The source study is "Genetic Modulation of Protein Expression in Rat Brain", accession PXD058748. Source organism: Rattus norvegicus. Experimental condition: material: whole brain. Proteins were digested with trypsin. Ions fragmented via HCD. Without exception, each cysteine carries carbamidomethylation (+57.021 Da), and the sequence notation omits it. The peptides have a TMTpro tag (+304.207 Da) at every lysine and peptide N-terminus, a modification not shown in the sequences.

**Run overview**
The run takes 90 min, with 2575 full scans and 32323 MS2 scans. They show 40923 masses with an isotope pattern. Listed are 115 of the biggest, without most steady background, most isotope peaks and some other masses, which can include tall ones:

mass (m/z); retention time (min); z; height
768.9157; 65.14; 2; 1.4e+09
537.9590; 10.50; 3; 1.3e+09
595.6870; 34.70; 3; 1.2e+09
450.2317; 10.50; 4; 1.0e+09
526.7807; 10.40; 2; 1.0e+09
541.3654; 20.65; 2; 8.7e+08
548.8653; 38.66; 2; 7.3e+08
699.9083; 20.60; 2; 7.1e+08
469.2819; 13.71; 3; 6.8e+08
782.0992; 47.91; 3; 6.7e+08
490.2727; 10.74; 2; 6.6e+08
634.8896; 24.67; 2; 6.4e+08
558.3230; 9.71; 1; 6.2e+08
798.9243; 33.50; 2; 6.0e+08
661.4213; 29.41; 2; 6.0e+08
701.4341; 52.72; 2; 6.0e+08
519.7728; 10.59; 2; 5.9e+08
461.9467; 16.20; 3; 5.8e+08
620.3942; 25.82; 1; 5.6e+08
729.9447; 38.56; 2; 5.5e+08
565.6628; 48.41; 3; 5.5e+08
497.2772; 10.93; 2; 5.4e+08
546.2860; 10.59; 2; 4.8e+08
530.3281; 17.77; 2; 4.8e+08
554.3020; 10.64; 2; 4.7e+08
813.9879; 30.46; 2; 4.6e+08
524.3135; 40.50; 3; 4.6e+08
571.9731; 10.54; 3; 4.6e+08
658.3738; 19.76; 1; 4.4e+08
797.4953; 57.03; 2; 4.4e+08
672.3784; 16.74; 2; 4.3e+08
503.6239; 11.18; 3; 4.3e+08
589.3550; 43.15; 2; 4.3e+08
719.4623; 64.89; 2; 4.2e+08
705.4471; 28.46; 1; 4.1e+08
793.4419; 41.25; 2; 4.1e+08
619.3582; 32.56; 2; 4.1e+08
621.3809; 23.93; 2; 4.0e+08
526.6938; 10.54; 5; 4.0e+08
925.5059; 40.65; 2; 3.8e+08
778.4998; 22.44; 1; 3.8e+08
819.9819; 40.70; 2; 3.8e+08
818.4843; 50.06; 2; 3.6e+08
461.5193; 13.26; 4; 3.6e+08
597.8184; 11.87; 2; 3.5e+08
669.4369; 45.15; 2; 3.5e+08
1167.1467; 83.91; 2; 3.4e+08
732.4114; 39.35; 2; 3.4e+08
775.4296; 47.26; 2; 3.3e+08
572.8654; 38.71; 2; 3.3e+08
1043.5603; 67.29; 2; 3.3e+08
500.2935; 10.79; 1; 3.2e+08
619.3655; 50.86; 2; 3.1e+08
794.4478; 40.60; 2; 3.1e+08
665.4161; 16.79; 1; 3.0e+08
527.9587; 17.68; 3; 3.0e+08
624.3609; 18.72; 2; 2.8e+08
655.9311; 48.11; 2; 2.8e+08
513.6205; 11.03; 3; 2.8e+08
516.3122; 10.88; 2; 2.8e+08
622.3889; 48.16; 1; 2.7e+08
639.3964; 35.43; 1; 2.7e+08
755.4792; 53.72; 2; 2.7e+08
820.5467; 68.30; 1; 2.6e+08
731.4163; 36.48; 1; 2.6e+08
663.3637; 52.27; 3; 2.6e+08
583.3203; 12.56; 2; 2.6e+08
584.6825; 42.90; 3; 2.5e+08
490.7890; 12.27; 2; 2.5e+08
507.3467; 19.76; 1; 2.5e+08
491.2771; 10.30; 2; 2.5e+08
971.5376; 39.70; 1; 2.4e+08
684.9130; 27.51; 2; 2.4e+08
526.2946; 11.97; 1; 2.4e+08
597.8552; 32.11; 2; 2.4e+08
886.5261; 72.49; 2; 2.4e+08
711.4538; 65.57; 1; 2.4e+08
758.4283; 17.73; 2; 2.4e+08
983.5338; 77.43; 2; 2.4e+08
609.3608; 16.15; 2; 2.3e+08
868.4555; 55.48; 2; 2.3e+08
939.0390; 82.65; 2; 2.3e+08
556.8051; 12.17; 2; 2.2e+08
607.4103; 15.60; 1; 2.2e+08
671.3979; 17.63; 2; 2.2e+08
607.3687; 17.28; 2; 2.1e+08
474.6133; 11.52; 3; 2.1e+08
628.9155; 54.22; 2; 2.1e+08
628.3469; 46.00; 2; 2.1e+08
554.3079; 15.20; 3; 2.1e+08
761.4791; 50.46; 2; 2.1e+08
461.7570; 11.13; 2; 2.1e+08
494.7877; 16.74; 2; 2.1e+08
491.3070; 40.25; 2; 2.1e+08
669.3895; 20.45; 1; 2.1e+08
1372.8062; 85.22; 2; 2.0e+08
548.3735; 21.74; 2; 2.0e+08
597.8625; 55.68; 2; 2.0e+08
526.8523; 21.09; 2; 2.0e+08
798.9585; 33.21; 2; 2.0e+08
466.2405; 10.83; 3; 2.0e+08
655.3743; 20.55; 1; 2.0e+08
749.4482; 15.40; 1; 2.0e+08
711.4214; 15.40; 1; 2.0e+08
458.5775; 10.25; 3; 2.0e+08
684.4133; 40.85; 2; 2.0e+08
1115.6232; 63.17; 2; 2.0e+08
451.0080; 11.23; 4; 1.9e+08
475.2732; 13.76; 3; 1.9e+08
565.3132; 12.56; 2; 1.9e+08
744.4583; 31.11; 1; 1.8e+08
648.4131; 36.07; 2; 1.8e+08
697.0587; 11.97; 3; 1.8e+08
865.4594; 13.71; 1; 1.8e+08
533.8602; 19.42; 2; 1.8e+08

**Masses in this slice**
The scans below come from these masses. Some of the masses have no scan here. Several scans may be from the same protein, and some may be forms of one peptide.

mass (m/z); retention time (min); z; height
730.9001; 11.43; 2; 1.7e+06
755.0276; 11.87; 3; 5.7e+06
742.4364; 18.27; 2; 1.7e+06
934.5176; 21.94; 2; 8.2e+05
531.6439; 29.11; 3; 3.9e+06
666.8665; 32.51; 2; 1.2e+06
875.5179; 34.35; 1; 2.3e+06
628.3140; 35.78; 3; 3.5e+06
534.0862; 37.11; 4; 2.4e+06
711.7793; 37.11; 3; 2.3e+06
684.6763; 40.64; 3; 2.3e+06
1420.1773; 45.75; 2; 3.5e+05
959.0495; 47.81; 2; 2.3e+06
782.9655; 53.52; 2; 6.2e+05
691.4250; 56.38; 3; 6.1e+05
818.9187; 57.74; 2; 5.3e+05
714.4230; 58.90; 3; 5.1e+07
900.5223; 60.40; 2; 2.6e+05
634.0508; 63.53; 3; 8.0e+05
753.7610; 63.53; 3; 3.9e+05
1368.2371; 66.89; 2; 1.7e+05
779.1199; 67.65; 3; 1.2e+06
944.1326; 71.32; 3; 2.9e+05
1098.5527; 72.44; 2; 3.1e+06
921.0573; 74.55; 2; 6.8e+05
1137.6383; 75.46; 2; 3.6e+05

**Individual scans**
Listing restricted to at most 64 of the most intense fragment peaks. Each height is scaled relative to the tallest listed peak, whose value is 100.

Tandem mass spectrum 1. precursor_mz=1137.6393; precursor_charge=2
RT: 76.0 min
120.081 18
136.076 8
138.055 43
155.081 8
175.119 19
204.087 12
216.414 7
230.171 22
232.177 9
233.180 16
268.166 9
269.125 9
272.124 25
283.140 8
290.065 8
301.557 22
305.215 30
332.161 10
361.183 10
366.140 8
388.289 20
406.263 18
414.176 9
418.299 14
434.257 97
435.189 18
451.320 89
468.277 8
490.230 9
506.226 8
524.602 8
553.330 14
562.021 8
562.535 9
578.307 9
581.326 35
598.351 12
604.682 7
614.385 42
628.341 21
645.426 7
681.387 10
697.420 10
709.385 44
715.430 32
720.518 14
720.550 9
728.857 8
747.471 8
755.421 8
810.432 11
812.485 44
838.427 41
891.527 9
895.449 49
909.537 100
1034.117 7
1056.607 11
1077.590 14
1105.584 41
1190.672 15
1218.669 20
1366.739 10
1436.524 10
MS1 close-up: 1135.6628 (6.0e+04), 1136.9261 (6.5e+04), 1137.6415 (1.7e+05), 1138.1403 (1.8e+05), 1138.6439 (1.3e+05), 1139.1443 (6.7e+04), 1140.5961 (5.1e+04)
First choice: EFQEGPLLFPPTYK
Confidence: near certain
Peak annotations: y1 451.32, y2 614.39, y3 715.43, y4 812.49, y5 909.54, y6 1056.61, b1 434.26, b2 581.33, b3 709.39, b4 838.43, b5 895.45, b7 1105.58, b8 1218.67, y3-18 697.42, y5-18 891.53, a1 406.26, a2 553.33, a3 681.39, a4 810.43, a7 1077.59, a8 1190.67, internal GP 155.08, internal GPL 268.17, immonium F 120.08, immonium Y 136.08, intact tag 305.22

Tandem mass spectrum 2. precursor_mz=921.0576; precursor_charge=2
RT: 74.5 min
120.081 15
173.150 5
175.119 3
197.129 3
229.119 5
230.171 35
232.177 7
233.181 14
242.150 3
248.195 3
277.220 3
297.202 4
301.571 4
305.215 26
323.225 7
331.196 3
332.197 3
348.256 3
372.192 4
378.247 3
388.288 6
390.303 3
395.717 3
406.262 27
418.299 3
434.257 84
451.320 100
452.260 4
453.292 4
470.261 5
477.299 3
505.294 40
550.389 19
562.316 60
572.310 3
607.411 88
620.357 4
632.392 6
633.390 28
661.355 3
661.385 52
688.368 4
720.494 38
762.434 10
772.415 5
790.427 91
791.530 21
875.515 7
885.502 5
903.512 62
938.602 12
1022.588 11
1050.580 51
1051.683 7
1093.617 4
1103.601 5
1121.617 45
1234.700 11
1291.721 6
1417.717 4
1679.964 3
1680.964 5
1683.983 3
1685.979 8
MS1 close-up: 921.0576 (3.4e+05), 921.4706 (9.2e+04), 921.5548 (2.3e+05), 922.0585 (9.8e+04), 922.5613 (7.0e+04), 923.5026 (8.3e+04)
First choice: EAGVELFAIGVK
Confidence: near certain
Peak annotations: y1 451.32, y2 550.39, y3 607.41, y4 720.49, y5 791.53, y6 938.60, y7 1051.68, b1 434.26, b2 505.29, b3 562.32, b4 661.39, b5 790.43, b6 903.51, b7 1050.58, b8 1121.62, b9 1234.70, b10 1291.72, b5-18 772.42, b6-18 885.50, b8-18 1103.60, a1 406.26, a2 477.30, a4 633.39, a5 762.43, a6 875.52, a7 1022.59, a8 1093.62, internal VE 229.12, internal AIG 242.15, internal LFA 332.20, immonium F 120.08, intact tag 305.22

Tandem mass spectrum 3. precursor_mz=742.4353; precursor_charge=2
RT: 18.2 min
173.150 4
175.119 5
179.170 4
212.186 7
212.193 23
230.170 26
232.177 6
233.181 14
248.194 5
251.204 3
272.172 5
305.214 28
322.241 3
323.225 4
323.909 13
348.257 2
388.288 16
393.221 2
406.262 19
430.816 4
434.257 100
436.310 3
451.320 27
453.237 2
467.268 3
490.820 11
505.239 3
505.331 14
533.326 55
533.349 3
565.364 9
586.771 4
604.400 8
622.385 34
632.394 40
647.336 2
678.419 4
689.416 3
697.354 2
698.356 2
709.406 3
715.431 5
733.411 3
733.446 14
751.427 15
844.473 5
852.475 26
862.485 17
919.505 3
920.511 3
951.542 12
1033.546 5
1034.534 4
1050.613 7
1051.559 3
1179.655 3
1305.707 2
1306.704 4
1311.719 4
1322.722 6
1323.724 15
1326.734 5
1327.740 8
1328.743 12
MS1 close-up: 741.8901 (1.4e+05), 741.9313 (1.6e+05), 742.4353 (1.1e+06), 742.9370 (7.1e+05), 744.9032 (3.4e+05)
First choice: EVVTEGNK
Confidence: near certain
Peak annotations: y1 451.32, y2 565.36, y3 622.39, y4 751.43, y5 852.48, y6 951.54, y7 1050.61, b1 434.26, b2 533.33, b3 632.39, b4 733.45, b5 862.49, b6 919.51, b7 1033.55, y4-18 733.41, y6-18^2 467.27, b4-18 715.43, b5-18 844.47, a1 406.26, a2 505.33, a3 604.40, intact tag 305.21, b6 iso1 920.51

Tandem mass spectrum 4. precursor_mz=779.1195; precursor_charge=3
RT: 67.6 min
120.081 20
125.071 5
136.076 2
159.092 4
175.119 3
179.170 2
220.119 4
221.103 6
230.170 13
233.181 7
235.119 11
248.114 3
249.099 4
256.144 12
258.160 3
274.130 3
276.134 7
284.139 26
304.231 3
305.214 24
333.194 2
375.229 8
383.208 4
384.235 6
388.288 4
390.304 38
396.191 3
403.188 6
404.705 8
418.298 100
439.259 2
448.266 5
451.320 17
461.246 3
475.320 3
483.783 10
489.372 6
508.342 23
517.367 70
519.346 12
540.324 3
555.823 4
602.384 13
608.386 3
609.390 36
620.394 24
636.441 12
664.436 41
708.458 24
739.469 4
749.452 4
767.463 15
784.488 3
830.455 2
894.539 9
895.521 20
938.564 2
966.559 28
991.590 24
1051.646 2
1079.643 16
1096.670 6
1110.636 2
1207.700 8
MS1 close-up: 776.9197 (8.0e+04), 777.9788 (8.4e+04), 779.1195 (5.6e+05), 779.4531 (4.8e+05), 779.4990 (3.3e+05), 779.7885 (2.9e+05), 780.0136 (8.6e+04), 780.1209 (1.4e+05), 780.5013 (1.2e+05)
First choice: LTTFQALQHPWVTGK
Confidence: near certain
Peak annotations: y1 451.32, y2 508.34, y3 609.39, y4 708.46, y5 894.54, y6 991.59, b1 418.30, b2 519.35, b3 620.39, b4 767.46, b5 895.52, b6 966.56, b7 1079.64, b8 1207.70, y5-17^2 439.26, y7-18 1110.64, y7-18^2 555.82, b3-18 602.38, b4-18 749.45, a1 390.30, a4 739.47, a6 938.56, a7 1051.65, internal HP 235.12, internal PW-28 256.14, internal FQ 276.13, internal PW 284.14, internal PWV 383.21, immonium F 120.08, immonium W 159.09, intact tag 305.21

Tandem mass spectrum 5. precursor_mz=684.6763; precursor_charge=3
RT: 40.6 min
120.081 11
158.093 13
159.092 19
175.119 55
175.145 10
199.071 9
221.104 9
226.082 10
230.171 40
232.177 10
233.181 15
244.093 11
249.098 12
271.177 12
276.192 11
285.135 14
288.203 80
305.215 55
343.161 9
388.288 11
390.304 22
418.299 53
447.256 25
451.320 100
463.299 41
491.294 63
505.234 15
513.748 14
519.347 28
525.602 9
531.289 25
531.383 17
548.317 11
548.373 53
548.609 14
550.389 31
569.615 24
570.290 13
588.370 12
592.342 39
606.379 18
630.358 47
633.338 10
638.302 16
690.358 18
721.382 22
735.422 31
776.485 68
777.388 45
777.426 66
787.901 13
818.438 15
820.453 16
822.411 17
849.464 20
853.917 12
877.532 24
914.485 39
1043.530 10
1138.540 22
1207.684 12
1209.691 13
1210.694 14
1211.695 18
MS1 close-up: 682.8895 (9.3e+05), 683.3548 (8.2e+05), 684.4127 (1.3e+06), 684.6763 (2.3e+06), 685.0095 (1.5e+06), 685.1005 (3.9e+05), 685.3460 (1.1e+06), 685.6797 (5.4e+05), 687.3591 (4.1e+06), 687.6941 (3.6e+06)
First choice: LTSENCEHFVNELR
Confidence: near certain
Peak annotations: y1 175.12, y2 288.20, y4 531.29, y5 630.36, y6 777.43, y7 914.49, y8 1043.53, b1 418.30, b2 519.35, b3 606.38, b4 735.42, b5 849.46, b7 1138.54, b8^2 638.30, y1-17 158.09, y2-17 271.18, b3-18 588.37, a1 390.30, internal VNE 343.16, immonium F 120.08, intact tag 305.22

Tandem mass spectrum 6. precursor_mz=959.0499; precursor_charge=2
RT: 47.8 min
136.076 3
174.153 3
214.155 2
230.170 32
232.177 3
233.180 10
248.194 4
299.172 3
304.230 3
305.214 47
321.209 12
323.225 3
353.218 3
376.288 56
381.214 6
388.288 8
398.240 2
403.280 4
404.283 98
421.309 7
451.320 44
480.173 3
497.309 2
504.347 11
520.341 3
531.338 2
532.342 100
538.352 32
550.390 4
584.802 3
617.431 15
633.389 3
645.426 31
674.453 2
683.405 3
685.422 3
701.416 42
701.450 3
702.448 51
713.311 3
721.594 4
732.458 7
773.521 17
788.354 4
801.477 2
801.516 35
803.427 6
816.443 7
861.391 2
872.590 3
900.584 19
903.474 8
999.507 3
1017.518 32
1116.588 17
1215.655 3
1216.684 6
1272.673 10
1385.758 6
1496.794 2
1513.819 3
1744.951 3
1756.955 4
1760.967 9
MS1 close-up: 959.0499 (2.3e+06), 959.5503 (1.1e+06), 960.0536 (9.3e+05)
First choice: VQIGVVGGSDYSK
Confidence: near certain
Peak annotations: y1 451.32, y2 538.35, y3 701.42, y4 816.44, y5 903.47, y7 1017.52, y8 1116.59, y9 1215.66, y10 1272.67, y11 1385.76, y12 1513.82, b1 404.28, b2 532.34, b3 645.43, b4 702.45, b5 801.52, b6 900.58, b10 1216.68, y2-18 520.34, y3-18 683.41, y7-18 999.51, y12-17 1496.79, b4-17 685.42, a1 376.29, a2 504.35, a3 617.43, a4 674.45, a5 773.52, a6 872.59, internal QIG 299.17, internal QIGV 398.24, immonium Y 136.08, intact tag 305.21

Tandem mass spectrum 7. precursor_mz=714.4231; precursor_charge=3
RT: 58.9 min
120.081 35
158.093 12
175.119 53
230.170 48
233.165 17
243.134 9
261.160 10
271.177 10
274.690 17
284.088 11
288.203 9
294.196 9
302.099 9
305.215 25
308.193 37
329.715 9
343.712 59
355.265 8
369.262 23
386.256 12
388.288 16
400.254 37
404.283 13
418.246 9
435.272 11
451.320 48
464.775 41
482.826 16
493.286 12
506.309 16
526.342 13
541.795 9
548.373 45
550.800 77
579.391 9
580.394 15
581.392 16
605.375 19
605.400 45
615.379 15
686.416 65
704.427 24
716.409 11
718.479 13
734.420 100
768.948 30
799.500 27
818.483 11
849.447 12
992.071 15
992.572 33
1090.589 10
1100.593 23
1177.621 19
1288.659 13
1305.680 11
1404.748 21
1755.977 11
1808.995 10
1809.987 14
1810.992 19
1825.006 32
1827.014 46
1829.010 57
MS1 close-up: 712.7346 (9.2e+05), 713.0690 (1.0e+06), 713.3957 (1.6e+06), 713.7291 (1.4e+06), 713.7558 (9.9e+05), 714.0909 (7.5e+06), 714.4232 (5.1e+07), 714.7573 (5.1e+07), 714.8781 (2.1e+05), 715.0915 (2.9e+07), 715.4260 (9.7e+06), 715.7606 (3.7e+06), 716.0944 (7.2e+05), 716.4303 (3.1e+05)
First choice: KVQSLQDEVAFLR
Confidence: near certain
Peak annotations: y1 175.12, y2 288.20, y3 435.27, y4 506.31, y5 605.38, y6 734.42, y7 849.45, y9 1090.59, y10 1177.62, y11 1305.68, y12 1404.75, b1^2 369.26, b3^2 482.83, b4^2 526.34, b7^2 704.43, b8^2 768.95, b9^2 818.48, y1-17 158.09, y2-17 271.18, y3-17 418.25, y6-18 716.41, y11-17 1288.66, immonium F 120.08, intact tag 305.22

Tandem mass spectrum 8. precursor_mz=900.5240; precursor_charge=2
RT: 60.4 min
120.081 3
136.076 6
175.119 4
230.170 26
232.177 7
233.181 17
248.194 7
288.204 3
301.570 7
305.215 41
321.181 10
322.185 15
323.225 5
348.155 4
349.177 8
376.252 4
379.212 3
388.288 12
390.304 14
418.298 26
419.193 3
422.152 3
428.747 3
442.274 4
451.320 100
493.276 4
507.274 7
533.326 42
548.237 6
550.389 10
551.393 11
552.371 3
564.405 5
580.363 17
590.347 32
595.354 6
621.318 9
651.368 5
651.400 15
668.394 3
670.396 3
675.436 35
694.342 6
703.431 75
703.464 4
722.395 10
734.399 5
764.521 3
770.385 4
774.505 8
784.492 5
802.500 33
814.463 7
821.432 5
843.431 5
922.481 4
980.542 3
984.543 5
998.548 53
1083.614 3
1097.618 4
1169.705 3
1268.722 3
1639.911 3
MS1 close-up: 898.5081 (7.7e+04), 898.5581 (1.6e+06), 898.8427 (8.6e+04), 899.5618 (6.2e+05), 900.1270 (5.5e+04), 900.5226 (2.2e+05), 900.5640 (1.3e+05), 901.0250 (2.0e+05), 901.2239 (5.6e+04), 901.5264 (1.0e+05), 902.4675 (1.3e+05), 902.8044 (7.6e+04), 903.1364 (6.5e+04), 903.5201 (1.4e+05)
First choice: LDGLVPSYAEK
Confidence: near certain
Peak annotations: y1 451.32, y2 580.36, y3 651.40, y4 814.46, y6 998.55, y7 1097.62, b1 418.30, b2 533.33, b3 590.35, b4 703.43, b5 802.50, y6-18 980.54, b5-18 784.49, a1 390.30, a4 675.44, a5 774.51, internal PSY 348.16, internal PSYA 419.19, internal PSYAE 548.24, immonium Y 136.08, intact tag 305.22
Probably co-isolated: SDNISTISILK/2 at m/z 900.04, with b2 507.27, y2 564.41, b3 621.32, b4 734.40, y4 764.52, b5 821.43, b6 922.48

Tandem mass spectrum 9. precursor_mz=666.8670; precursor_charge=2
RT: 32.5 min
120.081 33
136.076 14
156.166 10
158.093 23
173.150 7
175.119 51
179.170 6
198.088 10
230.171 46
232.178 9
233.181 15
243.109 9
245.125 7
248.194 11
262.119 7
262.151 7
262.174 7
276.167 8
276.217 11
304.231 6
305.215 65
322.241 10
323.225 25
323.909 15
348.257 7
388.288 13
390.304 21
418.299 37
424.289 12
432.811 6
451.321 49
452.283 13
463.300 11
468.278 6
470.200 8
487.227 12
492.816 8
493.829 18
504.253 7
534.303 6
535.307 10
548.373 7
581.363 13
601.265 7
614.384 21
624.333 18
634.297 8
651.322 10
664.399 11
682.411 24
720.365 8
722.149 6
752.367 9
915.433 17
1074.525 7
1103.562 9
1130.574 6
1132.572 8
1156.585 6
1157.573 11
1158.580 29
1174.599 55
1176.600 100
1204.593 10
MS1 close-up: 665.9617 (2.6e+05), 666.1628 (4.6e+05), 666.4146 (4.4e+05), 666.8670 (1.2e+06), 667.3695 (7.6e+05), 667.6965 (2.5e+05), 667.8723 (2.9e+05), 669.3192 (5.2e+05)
First choice: IYTFNQSR
Confidence: near certain
Peak annotations: y1 175.12, y2 262.15, y4 504.25, y5 651.32, y6 752.37, y7 915.43, b1 418.30, b2 581.36, b3 682.41, y1-17 158.09, y2-17 245.13, y4-17 487.23, y5-17 634.30, b3-18 664.40, a1 390.30, immonium F 120.08, immonium Y 136.08, intact tag 305.22

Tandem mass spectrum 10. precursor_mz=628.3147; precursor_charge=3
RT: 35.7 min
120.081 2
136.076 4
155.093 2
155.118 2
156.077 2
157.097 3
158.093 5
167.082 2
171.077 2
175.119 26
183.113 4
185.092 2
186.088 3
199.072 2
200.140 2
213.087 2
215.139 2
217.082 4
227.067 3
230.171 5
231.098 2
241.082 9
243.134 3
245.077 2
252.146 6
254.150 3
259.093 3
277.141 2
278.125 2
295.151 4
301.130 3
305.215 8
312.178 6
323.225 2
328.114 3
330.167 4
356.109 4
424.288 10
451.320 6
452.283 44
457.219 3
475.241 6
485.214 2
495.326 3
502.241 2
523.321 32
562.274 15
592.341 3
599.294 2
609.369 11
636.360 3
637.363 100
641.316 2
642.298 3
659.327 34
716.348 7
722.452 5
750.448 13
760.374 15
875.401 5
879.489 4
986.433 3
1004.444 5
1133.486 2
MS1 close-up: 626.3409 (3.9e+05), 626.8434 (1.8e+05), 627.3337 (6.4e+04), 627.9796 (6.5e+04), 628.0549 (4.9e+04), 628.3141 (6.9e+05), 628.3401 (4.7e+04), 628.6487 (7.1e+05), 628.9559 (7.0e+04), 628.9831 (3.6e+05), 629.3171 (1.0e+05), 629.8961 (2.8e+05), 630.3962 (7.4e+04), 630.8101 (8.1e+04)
First choice: FANIEEDTPSYHR
Confidence: near certain
Peak annotations: y1 175.12, y2 312.18, y3 475.24, y4 562.27, y5 659.33, y5^2 330.17, y6 760.37, y7 875.40, y8 1004.44, y9 1133.49, b1 452.28, b2 523.32, b3 637.36, b4 750.45, b5 879.49, y1-17 158.09, y2-17 295.15, y5-18 641.32, y5-17 642.30, y8-18 986.43, a1 424.29, a2 495.33, a3 609.37, a4 722.45, internal PS-28 157.10, internal PS-18 167.08, internal PS 185.09, internal AN 186.09, internal DT-18 199.07, internal IE-28 215.14, internal DT 217.08, internal ED-18 227.07, internal EE-28 231.10, internal EE-18 241.08, internal IE 243.13, internal ED 245.08, internal EE 259.09, internal YH 301.13, internal PSYH 485.21, immonium F 120.08, immonium Y 136.08, intact tag 305.22

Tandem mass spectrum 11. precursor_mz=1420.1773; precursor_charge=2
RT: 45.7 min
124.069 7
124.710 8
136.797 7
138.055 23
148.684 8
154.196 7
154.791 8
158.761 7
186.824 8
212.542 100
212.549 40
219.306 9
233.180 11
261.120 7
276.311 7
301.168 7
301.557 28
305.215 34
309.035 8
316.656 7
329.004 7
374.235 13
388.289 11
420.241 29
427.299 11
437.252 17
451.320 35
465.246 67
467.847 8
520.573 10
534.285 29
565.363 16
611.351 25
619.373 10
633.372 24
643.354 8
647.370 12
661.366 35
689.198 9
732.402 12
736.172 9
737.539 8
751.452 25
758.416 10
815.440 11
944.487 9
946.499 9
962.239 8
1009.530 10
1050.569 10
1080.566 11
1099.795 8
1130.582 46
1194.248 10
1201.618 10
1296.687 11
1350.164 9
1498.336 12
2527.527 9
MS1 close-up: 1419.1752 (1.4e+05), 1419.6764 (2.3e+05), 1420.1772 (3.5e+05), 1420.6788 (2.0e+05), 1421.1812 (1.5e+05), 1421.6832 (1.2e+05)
First choice: CPVAM[Oxidation]EEADDTVAPSSTFCK
Confidence: very likely
Peak annotations: y1 451.32, y2 611.35, y3 758.42, y5 946.50, y7 1130.58, y8 1201.62, b1 465.25, b3 661.37, b4 732.40, b3-18 643.35, b5-64 815.44, b6-64 944.49, a1 437.25, a3 633.37, intact tag 305.22

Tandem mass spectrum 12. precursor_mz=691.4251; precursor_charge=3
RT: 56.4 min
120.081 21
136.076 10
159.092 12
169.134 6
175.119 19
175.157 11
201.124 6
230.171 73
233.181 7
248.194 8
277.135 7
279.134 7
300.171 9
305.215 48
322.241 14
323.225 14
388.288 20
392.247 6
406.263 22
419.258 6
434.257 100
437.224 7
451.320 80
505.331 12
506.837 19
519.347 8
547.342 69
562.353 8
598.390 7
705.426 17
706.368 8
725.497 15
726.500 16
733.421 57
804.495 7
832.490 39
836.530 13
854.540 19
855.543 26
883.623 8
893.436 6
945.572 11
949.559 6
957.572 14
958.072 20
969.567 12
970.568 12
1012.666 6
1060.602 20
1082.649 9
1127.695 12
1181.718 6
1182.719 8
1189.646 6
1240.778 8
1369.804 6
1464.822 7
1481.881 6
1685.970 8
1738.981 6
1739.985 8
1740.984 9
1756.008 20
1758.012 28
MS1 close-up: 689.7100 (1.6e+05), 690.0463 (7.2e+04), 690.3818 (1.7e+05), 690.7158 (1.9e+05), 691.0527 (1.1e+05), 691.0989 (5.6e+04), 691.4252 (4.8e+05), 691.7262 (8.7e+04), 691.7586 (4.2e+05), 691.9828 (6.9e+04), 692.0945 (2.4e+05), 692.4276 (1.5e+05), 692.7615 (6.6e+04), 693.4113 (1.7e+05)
First choice: ELWVIDEKK
Confidence: near certain
Peak annotations: y1 451.32, y2 883.62, y3 1012.67, y3^2 506.84, y4 1127.70, y5 1240.78, b1 434.26, b2 547.34, b3 733.42, b4 832.49, b5 945.57, b6 1060.60, b7 1189.65, a1 406.26, a2 519.35, a3 705.43, a4 804.50, internal LW 300.17, internal EK 562.35, immonium W 159.09, intact tag 305.22

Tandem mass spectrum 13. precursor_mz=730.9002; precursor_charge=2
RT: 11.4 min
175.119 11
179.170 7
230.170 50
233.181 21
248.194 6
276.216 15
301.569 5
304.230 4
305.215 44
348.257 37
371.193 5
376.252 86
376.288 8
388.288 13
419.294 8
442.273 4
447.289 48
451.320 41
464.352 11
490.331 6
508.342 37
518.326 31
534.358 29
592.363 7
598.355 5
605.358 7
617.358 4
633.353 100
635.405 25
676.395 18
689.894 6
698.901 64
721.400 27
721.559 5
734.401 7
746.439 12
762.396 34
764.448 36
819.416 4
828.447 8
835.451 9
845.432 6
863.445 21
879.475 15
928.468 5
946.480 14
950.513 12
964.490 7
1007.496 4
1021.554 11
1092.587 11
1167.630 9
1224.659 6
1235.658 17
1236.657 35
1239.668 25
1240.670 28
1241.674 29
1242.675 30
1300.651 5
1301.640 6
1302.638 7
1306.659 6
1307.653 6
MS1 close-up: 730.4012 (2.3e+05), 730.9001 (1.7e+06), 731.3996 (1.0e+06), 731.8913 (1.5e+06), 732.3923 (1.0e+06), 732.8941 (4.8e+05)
First choice: AAADETM[Oxidation]K
Confidence: near certain
Peak annotations: y1 451.32, y2 598.36, y4 828.45, b1 376.25, b2 447.29, b3 518.33, b4 633.35, b5 762.40, b6 863.45, y2-64 534.36, y3-64 635.41, y4-64 764.45, y5-64 879.48, y6-64 950.51, y7-64 1021.55, b6-18 845.43, b7-64 946.48, a1 348.26, a2 419.29, a3 490.33, a4 605.36, a5 734.40, a6 835.45, precursor-64^2 698.90, intact tag 305.22

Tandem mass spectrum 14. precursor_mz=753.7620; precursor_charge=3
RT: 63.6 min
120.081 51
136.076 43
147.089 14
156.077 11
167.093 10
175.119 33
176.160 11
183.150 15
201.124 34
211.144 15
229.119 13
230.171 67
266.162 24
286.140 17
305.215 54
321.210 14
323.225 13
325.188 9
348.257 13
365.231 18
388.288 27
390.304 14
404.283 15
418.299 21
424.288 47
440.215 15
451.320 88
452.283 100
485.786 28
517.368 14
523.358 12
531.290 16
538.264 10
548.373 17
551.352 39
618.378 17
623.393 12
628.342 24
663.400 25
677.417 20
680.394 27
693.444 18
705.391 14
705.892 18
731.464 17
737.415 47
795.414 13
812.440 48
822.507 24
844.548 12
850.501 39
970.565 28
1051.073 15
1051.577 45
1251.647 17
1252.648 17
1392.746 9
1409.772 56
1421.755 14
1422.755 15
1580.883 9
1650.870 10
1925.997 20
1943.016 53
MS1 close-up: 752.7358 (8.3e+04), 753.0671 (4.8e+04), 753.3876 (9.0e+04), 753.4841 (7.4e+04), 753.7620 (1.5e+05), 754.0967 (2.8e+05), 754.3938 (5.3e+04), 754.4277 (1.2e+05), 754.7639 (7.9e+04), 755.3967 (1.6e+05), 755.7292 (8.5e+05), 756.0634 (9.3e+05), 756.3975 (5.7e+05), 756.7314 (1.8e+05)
First choice: FVEGLPINDFSREK
Confidence: near certain
Peak annotations: y1 451.32, y5 970.57, y5^2 485.79, y9 1409.77, y9^2 705.39, b1 452.28, b2 551.35, b3 680.39, b4 737.42, b5 850.50, y9-17 1392.75, a1 424.29, a2 523.36, a5 822.51, internal VEG 286.14, internal PIN 325.19, internal PIND 440.22, immonium F 120.08, intact tag 305.22, y9^2 iso1 705.89

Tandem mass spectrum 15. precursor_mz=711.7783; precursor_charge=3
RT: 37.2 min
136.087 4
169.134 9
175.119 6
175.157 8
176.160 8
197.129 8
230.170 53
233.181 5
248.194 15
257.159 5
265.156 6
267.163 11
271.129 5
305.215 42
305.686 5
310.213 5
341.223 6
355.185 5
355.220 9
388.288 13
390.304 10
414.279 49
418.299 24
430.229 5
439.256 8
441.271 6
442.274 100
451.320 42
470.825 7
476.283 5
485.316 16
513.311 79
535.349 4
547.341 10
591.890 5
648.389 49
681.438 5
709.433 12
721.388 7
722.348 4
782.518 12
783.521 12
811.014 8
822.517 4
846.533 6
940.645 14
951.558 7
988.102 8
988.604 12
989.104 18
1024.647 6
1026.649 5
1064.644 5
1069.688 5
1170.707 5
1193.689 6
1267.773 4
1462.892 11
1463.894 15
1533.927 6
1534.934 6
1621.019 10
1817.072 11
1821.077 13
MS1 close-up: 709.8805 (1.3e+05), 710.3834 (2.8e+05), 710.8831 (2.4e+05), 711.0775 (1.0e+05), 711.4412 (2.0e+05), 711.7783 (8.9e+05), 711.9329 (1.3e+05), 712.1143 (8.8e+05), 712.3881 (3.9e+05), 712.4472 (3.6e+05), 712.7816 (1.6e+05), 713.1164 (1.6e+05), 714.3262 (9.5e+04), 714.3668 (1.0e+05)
First choice: HAPVLELEGKK
Confidence: near certain
Peak annotations: y1 451.32, y3 940.65, y3^2 470.83, y4 1069.69, y4^2 535.35, y5^2 591.89, y9 1621.02, y9^2 811.01, y10^2 846.53, b1 442.27, b2 513.31, b2^2 257.16, b3^2 305.69, b4 709.43, b4^2 355.22, b5 822.52, b6 951.56, b6^2 476.28, b7 1064.64, b8 1193.69, a1 414.28, a2 485.32, a4 681.44, internal PV-28 169.13, internal PV 197.13, internal PVL 310.21, internal PVLE 439.26, intact tag 305.22

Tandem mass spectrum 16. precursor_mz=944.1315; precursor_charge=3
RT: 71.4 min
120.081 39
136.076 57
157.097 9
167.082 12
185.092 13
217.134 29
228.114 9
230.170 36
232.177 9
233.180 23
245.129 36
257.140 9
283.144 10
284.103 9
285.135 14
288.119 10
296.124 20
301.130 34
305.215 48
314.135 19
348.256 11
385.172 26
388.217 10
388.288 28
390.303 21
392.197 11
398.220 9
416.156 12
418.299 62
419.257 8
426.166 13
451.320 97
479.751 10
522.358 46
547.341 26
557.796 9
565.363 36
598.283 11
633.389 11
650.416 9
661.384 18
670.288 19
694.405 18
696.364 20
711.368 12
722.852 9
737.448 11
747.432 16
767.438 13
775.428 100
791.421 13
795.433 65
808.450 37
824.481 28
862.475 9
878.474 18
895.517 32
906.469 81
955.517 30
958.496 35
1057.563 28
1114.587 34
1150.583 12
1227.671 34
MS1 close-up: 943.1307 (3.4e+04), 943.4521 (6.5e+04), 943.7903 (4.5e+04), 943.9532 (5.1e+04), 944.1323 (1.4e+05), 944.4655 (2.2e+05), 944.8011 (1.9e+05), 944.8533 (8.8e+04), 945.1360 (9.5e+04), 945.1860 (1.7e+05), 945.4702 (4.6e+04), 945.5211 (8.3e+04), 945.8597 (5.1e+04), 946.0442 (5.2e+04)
First choice: LENNMPFFYDYHFNENK
Confidence: near certain
Peak annotations: y1 451.32, y2 565.36, y3 694.41, y4 808.45, y5 955.52, b1 418.30, b2 547.34, b3 661.38, b4 775.43, b5 906.47, b7 1150.58, y4-17 791.42, a1 390.30, a3 633.39, a4 747.43, a5 878.47, internal PF-28 217.13, internal PF 245.13, internal HF-28 257.14, internal HF 285.14, internal YH 301.13, internal PFF 392.20, internal DYH 416.16, internal FYD 426.17, internal PFFYD 670.29, immonium F 120.08, immonium Y 136.08, intact tag 305.22

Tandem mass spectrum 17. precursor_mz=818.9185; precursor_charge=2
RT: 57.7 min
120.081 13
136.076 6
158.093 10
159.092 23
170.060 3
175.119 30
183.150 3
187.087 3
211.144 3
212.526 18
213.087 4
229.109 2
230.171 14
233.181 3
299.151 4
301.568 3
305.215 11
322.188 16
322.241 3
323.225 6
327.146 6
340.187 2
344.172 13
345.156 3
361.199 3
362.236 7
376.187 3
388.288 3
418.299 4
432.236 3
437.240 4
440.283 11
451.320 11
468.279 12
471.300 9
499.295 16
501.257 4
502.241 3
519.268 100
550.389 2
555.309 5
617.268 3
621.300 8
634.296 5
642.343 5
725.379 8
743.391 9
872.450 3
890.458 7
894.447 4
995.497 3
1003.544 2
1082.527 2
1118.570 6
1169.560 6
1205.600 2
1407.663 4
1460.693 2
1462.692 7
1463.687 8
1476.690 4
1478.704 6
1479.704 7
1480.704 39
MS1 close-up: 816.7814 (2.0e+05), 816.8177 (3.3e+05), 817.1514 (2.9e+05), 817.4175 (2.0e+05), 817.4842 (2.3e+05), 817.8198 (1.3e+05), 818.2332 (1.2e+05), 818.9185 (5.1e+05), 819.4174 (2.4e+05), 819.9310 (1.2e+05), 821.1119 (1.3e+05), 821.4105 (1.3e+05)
First choice: YSSTFLDSAWR
Confidence: near certain
Peak annotations: y1 175.12, y2 361.20, y3 432.24, y4 519.27, y5 634.30, y7 894.45, y8 995.50, y9 1082.53, y10 1169.56, b1 468.28, b2 555.31, b3 642.34, b4 743.39, b5 890.46, b6 1003.54, b7 1118.57, b8 1205.60, y1-17 158.09, y2-17 344.17, y4-18 501.26, y4-17 502.24, y5-17 617.27, b4-18 725.38, b5-18 872.45, a1 440.28, internal SAW-18 327.15, internal SAW 345.16, internal FLD 376.19, immonium F 120.08, immonium Y 136.08, immonium W 159.09, intact tag 305.22

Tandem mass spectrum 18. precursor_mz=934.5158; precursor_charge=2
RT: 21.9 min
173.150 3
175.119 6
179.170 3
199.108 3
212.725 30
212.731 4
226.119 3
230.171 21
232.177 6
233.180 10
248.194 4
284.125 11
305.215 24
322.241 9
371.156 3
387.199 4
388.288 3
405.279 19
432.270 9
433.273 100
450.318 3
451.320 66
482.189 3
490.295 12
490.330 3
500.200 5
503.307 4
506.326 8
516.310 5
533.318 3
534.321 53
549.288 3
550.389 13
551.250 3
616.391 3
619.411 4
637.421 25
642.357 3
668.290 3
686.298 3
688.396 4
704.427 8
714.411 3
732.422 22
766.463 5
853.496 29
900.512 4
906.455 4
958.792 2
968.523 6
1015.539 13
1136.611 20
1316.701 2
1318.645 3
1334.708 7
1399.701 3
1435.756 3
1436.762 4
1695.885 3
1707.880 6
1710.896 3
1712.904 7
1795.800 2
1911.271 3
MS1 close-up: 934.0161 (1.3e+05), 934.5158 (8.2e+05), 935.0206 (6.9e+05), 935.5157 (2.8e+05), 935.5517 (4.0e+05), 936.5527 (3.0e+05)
First choice: QTPTPADSESVK
Confidence: near certain
Peak annotations: y1 451.32, y2 550.39, y3 637.42, y4 766.46, y5 853.50, y6 968.52, y8 1136.61, y10 1334.71, y11 1435.76, b1 433.27, b2 534.32, b4 732.42, b6 900.51, b7 1015.54, b10 1318.65, y3-18 619.41, y10-18 1316.70, b2-18 516.31, b4-18 714.41, b11-18 1399.70, a1 405.28, a2 506.33, a4 704.43, internal TP 199.11, internal PAD 284.13, internal PADS 371.16, internal PADSE 500.20, intact tag 305.22, y11 iso1 1436.76

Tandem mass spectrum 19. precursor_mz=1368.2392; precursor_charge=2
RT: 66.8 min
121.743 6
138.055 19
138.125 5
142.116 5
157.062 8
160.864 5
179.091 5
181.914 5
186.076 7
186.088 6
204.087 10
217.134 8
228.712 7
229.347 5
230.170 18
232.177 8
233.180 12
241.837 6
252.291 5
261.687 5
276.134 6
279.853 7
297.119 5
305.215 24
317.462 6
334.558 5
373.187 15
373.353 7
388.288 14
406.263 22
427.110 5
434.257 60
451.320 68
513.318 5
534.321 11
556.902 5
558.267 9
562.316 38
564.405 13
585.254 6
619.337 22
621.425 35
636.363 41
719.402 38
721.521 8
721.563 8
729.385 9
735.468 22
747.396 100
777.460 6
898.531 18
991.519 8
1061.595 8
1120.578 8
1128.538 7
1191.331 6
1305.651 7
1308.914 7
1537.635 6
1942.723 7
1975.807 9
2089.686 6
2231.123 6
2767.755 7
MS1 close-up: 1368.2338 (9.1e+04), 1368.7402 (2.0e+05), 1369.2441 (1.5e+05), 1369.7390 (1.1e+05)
First choice: EQGQPFQGQLSGLYYNGLK
Confidence: near certain
Peak annotations: y1 451.32, y2 564.41, y3 621.43, y4 735.47, y5 898.53, y6 1061.60, b1 434.26, b2 562.32, b3 619.34, b4 747.40, b6 991.52, b4-18 729.39, a1 406.26, a2 534.32, a4 719.40, internal QG 186.09, internal FQ 276.13, internal QPF 373.19, internal PFQGQ 558.27, intact tag 305.22

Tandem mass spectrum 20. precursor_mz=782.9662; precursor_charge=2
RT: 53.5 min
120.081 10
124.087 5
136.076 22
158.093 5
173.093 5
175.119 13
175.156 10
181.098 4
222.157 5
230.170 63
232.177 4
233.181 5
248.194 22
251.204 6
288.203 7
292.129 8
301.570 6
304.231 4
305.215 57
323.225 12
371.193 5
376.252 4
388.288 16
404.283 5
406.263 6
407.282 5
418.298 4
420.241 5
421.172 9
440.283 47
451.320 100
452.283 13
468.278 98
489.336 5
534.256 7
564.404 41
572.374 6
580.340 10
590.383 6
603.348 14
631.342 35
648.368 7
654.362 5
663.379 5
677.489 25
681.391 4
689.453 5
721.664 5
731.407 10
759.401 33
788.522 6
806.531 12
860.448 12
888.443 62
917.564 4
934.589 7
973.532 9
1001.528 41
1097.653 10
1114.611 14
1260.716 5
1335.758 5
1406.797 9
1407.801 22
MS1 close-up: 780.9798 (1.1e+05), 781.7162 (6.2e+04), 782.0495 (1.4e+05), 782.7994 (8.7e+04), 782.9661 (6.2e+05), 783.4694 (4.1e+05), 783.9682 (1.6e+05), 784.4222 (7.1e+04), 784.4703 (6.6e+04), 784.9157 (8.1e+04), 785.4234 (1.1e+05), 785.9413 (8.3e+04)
First choice: YYQELLK
Confidence: near certain
Peak annotations: y1 451.32, y2 564.40, y3 677.49, y4 806.53, y5 934.59, y6 1097.65, b1 468.28, b2 631.34, b3 759.40, b4 888.44, b5 1001.53, b6 1114.61, y4-18 788.52, y5-17 917.56, a1 440.28, a2 603.35, a3 731.41, a4 860.45, a5 973.53, internal YQ 292.13, internal QEL 371.19, internal YQE 421.17, internal YQEL 534.26, immonium Y 136.08, intact tag 305.22

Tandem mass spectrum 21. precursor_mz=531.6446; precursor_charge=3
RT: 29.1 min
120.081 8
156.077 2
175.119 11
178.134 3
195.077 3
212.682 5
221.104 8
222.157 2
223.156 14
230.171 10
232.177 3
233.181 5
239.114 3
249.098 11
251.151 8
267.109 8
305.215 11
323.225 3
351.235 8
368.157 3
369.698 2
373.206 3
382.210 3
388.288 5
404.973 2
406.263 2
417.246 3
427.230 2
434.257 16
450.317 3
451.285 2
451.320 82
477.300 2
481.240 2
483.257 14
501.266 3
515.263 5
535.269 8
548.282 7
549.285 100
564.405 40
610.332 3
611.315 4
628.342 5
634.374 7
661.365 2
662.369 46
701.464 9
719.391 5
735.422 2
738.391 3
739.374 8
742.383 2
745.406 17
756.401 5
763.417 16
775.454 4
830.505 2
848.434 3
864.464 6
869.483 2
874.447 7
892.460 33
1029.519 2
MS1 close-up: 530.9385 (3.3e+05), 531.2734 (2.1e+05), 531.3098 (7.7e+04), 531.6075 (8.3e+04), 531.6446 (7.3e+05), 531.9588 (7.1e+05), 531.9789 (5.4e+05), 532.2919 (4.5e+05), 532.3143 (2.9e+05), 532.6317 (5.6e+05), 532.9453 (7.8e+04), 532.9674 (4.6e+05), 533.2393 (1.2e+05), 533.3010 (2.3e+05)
First choice: EDLTEHIK
Confidence: near certain
Peak annotations: y1 451.32, y2 564.41, y3 701.46, y3^2 351.24, y4 830.51, b1 434.26, b2 549.29, b3 662.37, b4 763.42, b5 892.46, b6 1029.52, b6^2 515.26, b4-18 745.41, b5-18 874.45, a1 406.26, a3 634.37, a4 735.42, a5 864.46, internal HI-28 223.16, internal EH-28 239.11, internal EH-18 249.10, internal HI 251.15, internal EH 267.11, internal TEH 368.16, internal LTEH 481.24, intact tag 305.22

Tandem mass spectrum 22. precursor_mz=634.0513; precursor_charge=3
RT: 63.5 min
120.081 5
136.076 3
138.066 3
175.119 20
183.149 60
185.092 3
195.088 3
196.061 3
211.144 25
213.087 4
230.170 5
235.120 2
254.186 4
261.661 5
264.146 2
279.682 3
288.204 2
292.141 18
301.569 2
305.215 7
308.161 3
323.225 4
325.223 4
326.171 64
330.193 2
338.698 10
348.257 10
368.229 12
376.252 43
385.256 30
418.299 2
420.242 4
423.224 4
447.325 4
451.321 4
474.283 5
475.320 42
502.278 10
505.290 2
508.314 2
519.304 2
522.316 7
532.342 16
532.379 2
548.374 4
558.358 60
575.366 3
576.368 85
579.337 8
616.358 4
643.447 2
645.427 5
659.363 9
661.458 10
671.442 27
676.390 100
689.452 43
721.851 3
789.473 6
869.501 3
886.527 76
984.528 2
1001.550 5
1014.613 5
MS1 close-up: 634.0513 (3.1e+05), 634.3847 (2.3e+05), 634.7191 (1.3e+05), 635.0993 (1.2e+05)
First choice: AVTIPLDPLPGHPLR
Confidence: near certain
Peak annotations: y1 175.12, y2 288.20, y3 385.26, y4 522.32, y4^2 261.66, y5 579.34, y6 676.39, y6^2 338.70, y7 789.47, y8 886.53, y9 1001.55, b1 376.25, b2 475.32, b3 576.37, b4 689.45, b7 1014.61, y3-17 368.23, y4-17 505.29, y6-17 659.36, y8-17 869.50, y9-17 984.53, b3-18 558.36, b4-18 671.44, a1 348.26, a2 447.33, a3 548.37, a4 661.46, internal IP-28 183.15, internal DP-28 185.09, internal GH 195.09, internal IP 211.14, internal DP 213.09, internal HP 235.12, internal PGH 292.14, internal PLD 326.17, internal PLDP 423.22, internal PLPGH 502.28, intact tag 305.22

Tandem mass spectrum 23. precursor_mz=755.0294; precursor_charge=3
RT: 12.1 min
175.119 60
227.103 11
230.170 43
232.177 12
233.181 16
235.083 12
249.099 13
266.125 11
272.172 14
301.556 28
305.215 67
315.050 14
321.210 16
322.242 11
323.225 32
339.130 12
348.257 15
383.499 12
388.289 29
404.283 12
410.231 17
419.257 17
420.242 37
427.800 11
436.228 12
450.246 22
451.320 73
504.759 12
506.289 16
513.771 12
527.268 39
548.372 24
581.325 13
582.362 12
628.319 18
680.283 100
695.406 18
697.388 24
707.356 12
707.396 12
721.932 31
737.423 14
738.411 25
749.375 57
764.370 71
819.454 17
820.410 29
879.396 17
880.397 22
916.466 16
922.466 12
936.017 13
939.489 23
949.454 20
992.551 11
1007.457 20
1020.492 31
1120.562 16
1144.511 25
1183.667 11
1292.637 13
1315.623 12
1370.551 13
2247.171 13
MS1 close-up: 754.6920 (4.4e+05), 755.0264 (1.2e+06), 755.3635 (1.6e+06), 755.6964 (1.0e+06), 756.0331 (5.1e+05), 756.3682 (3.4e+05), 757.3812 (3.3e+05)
First choice: NSAGDAEAVHQDGQEFQR
Confidence: near certain
Peak annotations: y1 175.12, y3 450.25, y6 764.37, y7 879.40, y8 1007.46, y9 1144.51, b1 419.26, b2 506.29, b5 749.38, b6 820.41, b7 949.45, b8 1020.49, internal AVHQ 436.23, intact tag 305.22

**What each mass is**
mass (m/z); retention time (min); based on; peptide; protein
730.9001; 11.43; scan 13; AAADETM[Oxidation]K; Camk4
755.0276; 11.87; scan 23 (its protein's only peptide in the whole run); NSAGDAEAVHQDGQEFQR; Pja2 (rests on one peptide)
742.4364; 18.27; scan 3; EVVTEGNK; Dst
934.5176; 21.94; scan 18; QTPTPADSESVK; Dst
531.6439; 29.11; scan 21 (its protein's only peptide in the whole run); EDLTEHIK; Mia2 (rests on one peptide)
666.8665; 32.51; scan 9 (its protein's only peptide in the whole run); IYTFNQSR; Ugp2 (rests on one peptide)
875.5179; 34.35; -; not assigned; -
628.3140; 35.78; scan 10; FANIEEDTPSYHR; Efr3a
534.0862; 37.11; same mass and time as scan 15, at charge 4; HAPVLELEGKK; Cap2
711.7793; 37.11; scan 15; HAPVLELEGKK; Cap2
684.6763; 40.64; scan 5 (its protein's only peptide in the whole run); LTSENCEHFVNELR; Plaat3 (rests on one peptide)
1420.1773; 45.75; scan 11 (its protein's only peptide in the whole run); CPVAM[Oxidation]EEADDTVAPSSTFCK; Arrb1 (rests on one peptide)
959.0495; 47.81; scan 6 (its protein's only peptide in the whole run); VQIGVVGGSDYSK; Pmm1 (rests on one peptide)
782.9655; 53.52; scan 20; YYQELLK; Dst
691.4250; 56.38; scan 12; ELWVIDEKK; Etfdh
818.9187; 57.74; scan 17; YSSTFLDSAWR; Pacs1
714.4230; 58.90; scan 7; KVQSLQDEVAFLR; Nefm
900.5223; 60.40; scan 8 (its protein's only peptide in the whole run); LDGLVPSYAEK; Antxr2 (rests on one peptide)
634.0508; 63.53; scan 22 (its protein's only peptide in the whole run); AVTIPLDPLPGHPLR; Zc3h4 (rests on one peptide)
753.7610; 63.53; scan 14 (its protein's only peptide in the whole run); FVEGLPINDFSREK; Mdh1 (rests on one peptide)
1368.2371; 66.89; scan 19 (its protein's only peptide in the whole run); EQGQPFQGQLSGLYYNGLK; Nrxn1 (rests on one peptide)
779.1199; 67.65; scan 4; LTTFQALQHPWVTGK; Camk4
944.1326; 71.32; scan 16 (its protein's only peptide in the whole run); LENNMPFFYDYHFNENK; Hectd4 (rests on one peptide)
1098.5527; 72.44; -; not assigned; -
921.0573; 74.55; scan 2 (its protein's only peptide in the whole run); EAGVELFAIGVK; Col14a1 (rests on one peptide)
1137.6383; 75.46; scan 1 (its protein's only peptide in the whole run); EFQEGPLLFPPTYK; Inpp5k (rests on one peptide)

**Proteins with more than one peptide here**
- Scans 3, 18 and 20: 3 peptides of Dystonin (Dst, A0A8I5ZQD4). These scans cover residues 1224-1230, 4634-4645 and 5123-5130 of its 7701 residues.
- Scans 4 and 13: 2 peptides of Calcium/calmodulin-dependent protein kinase type IV (Camk4, P13234). These scans cover residues 285-299 and 382-389 of its 474 residues.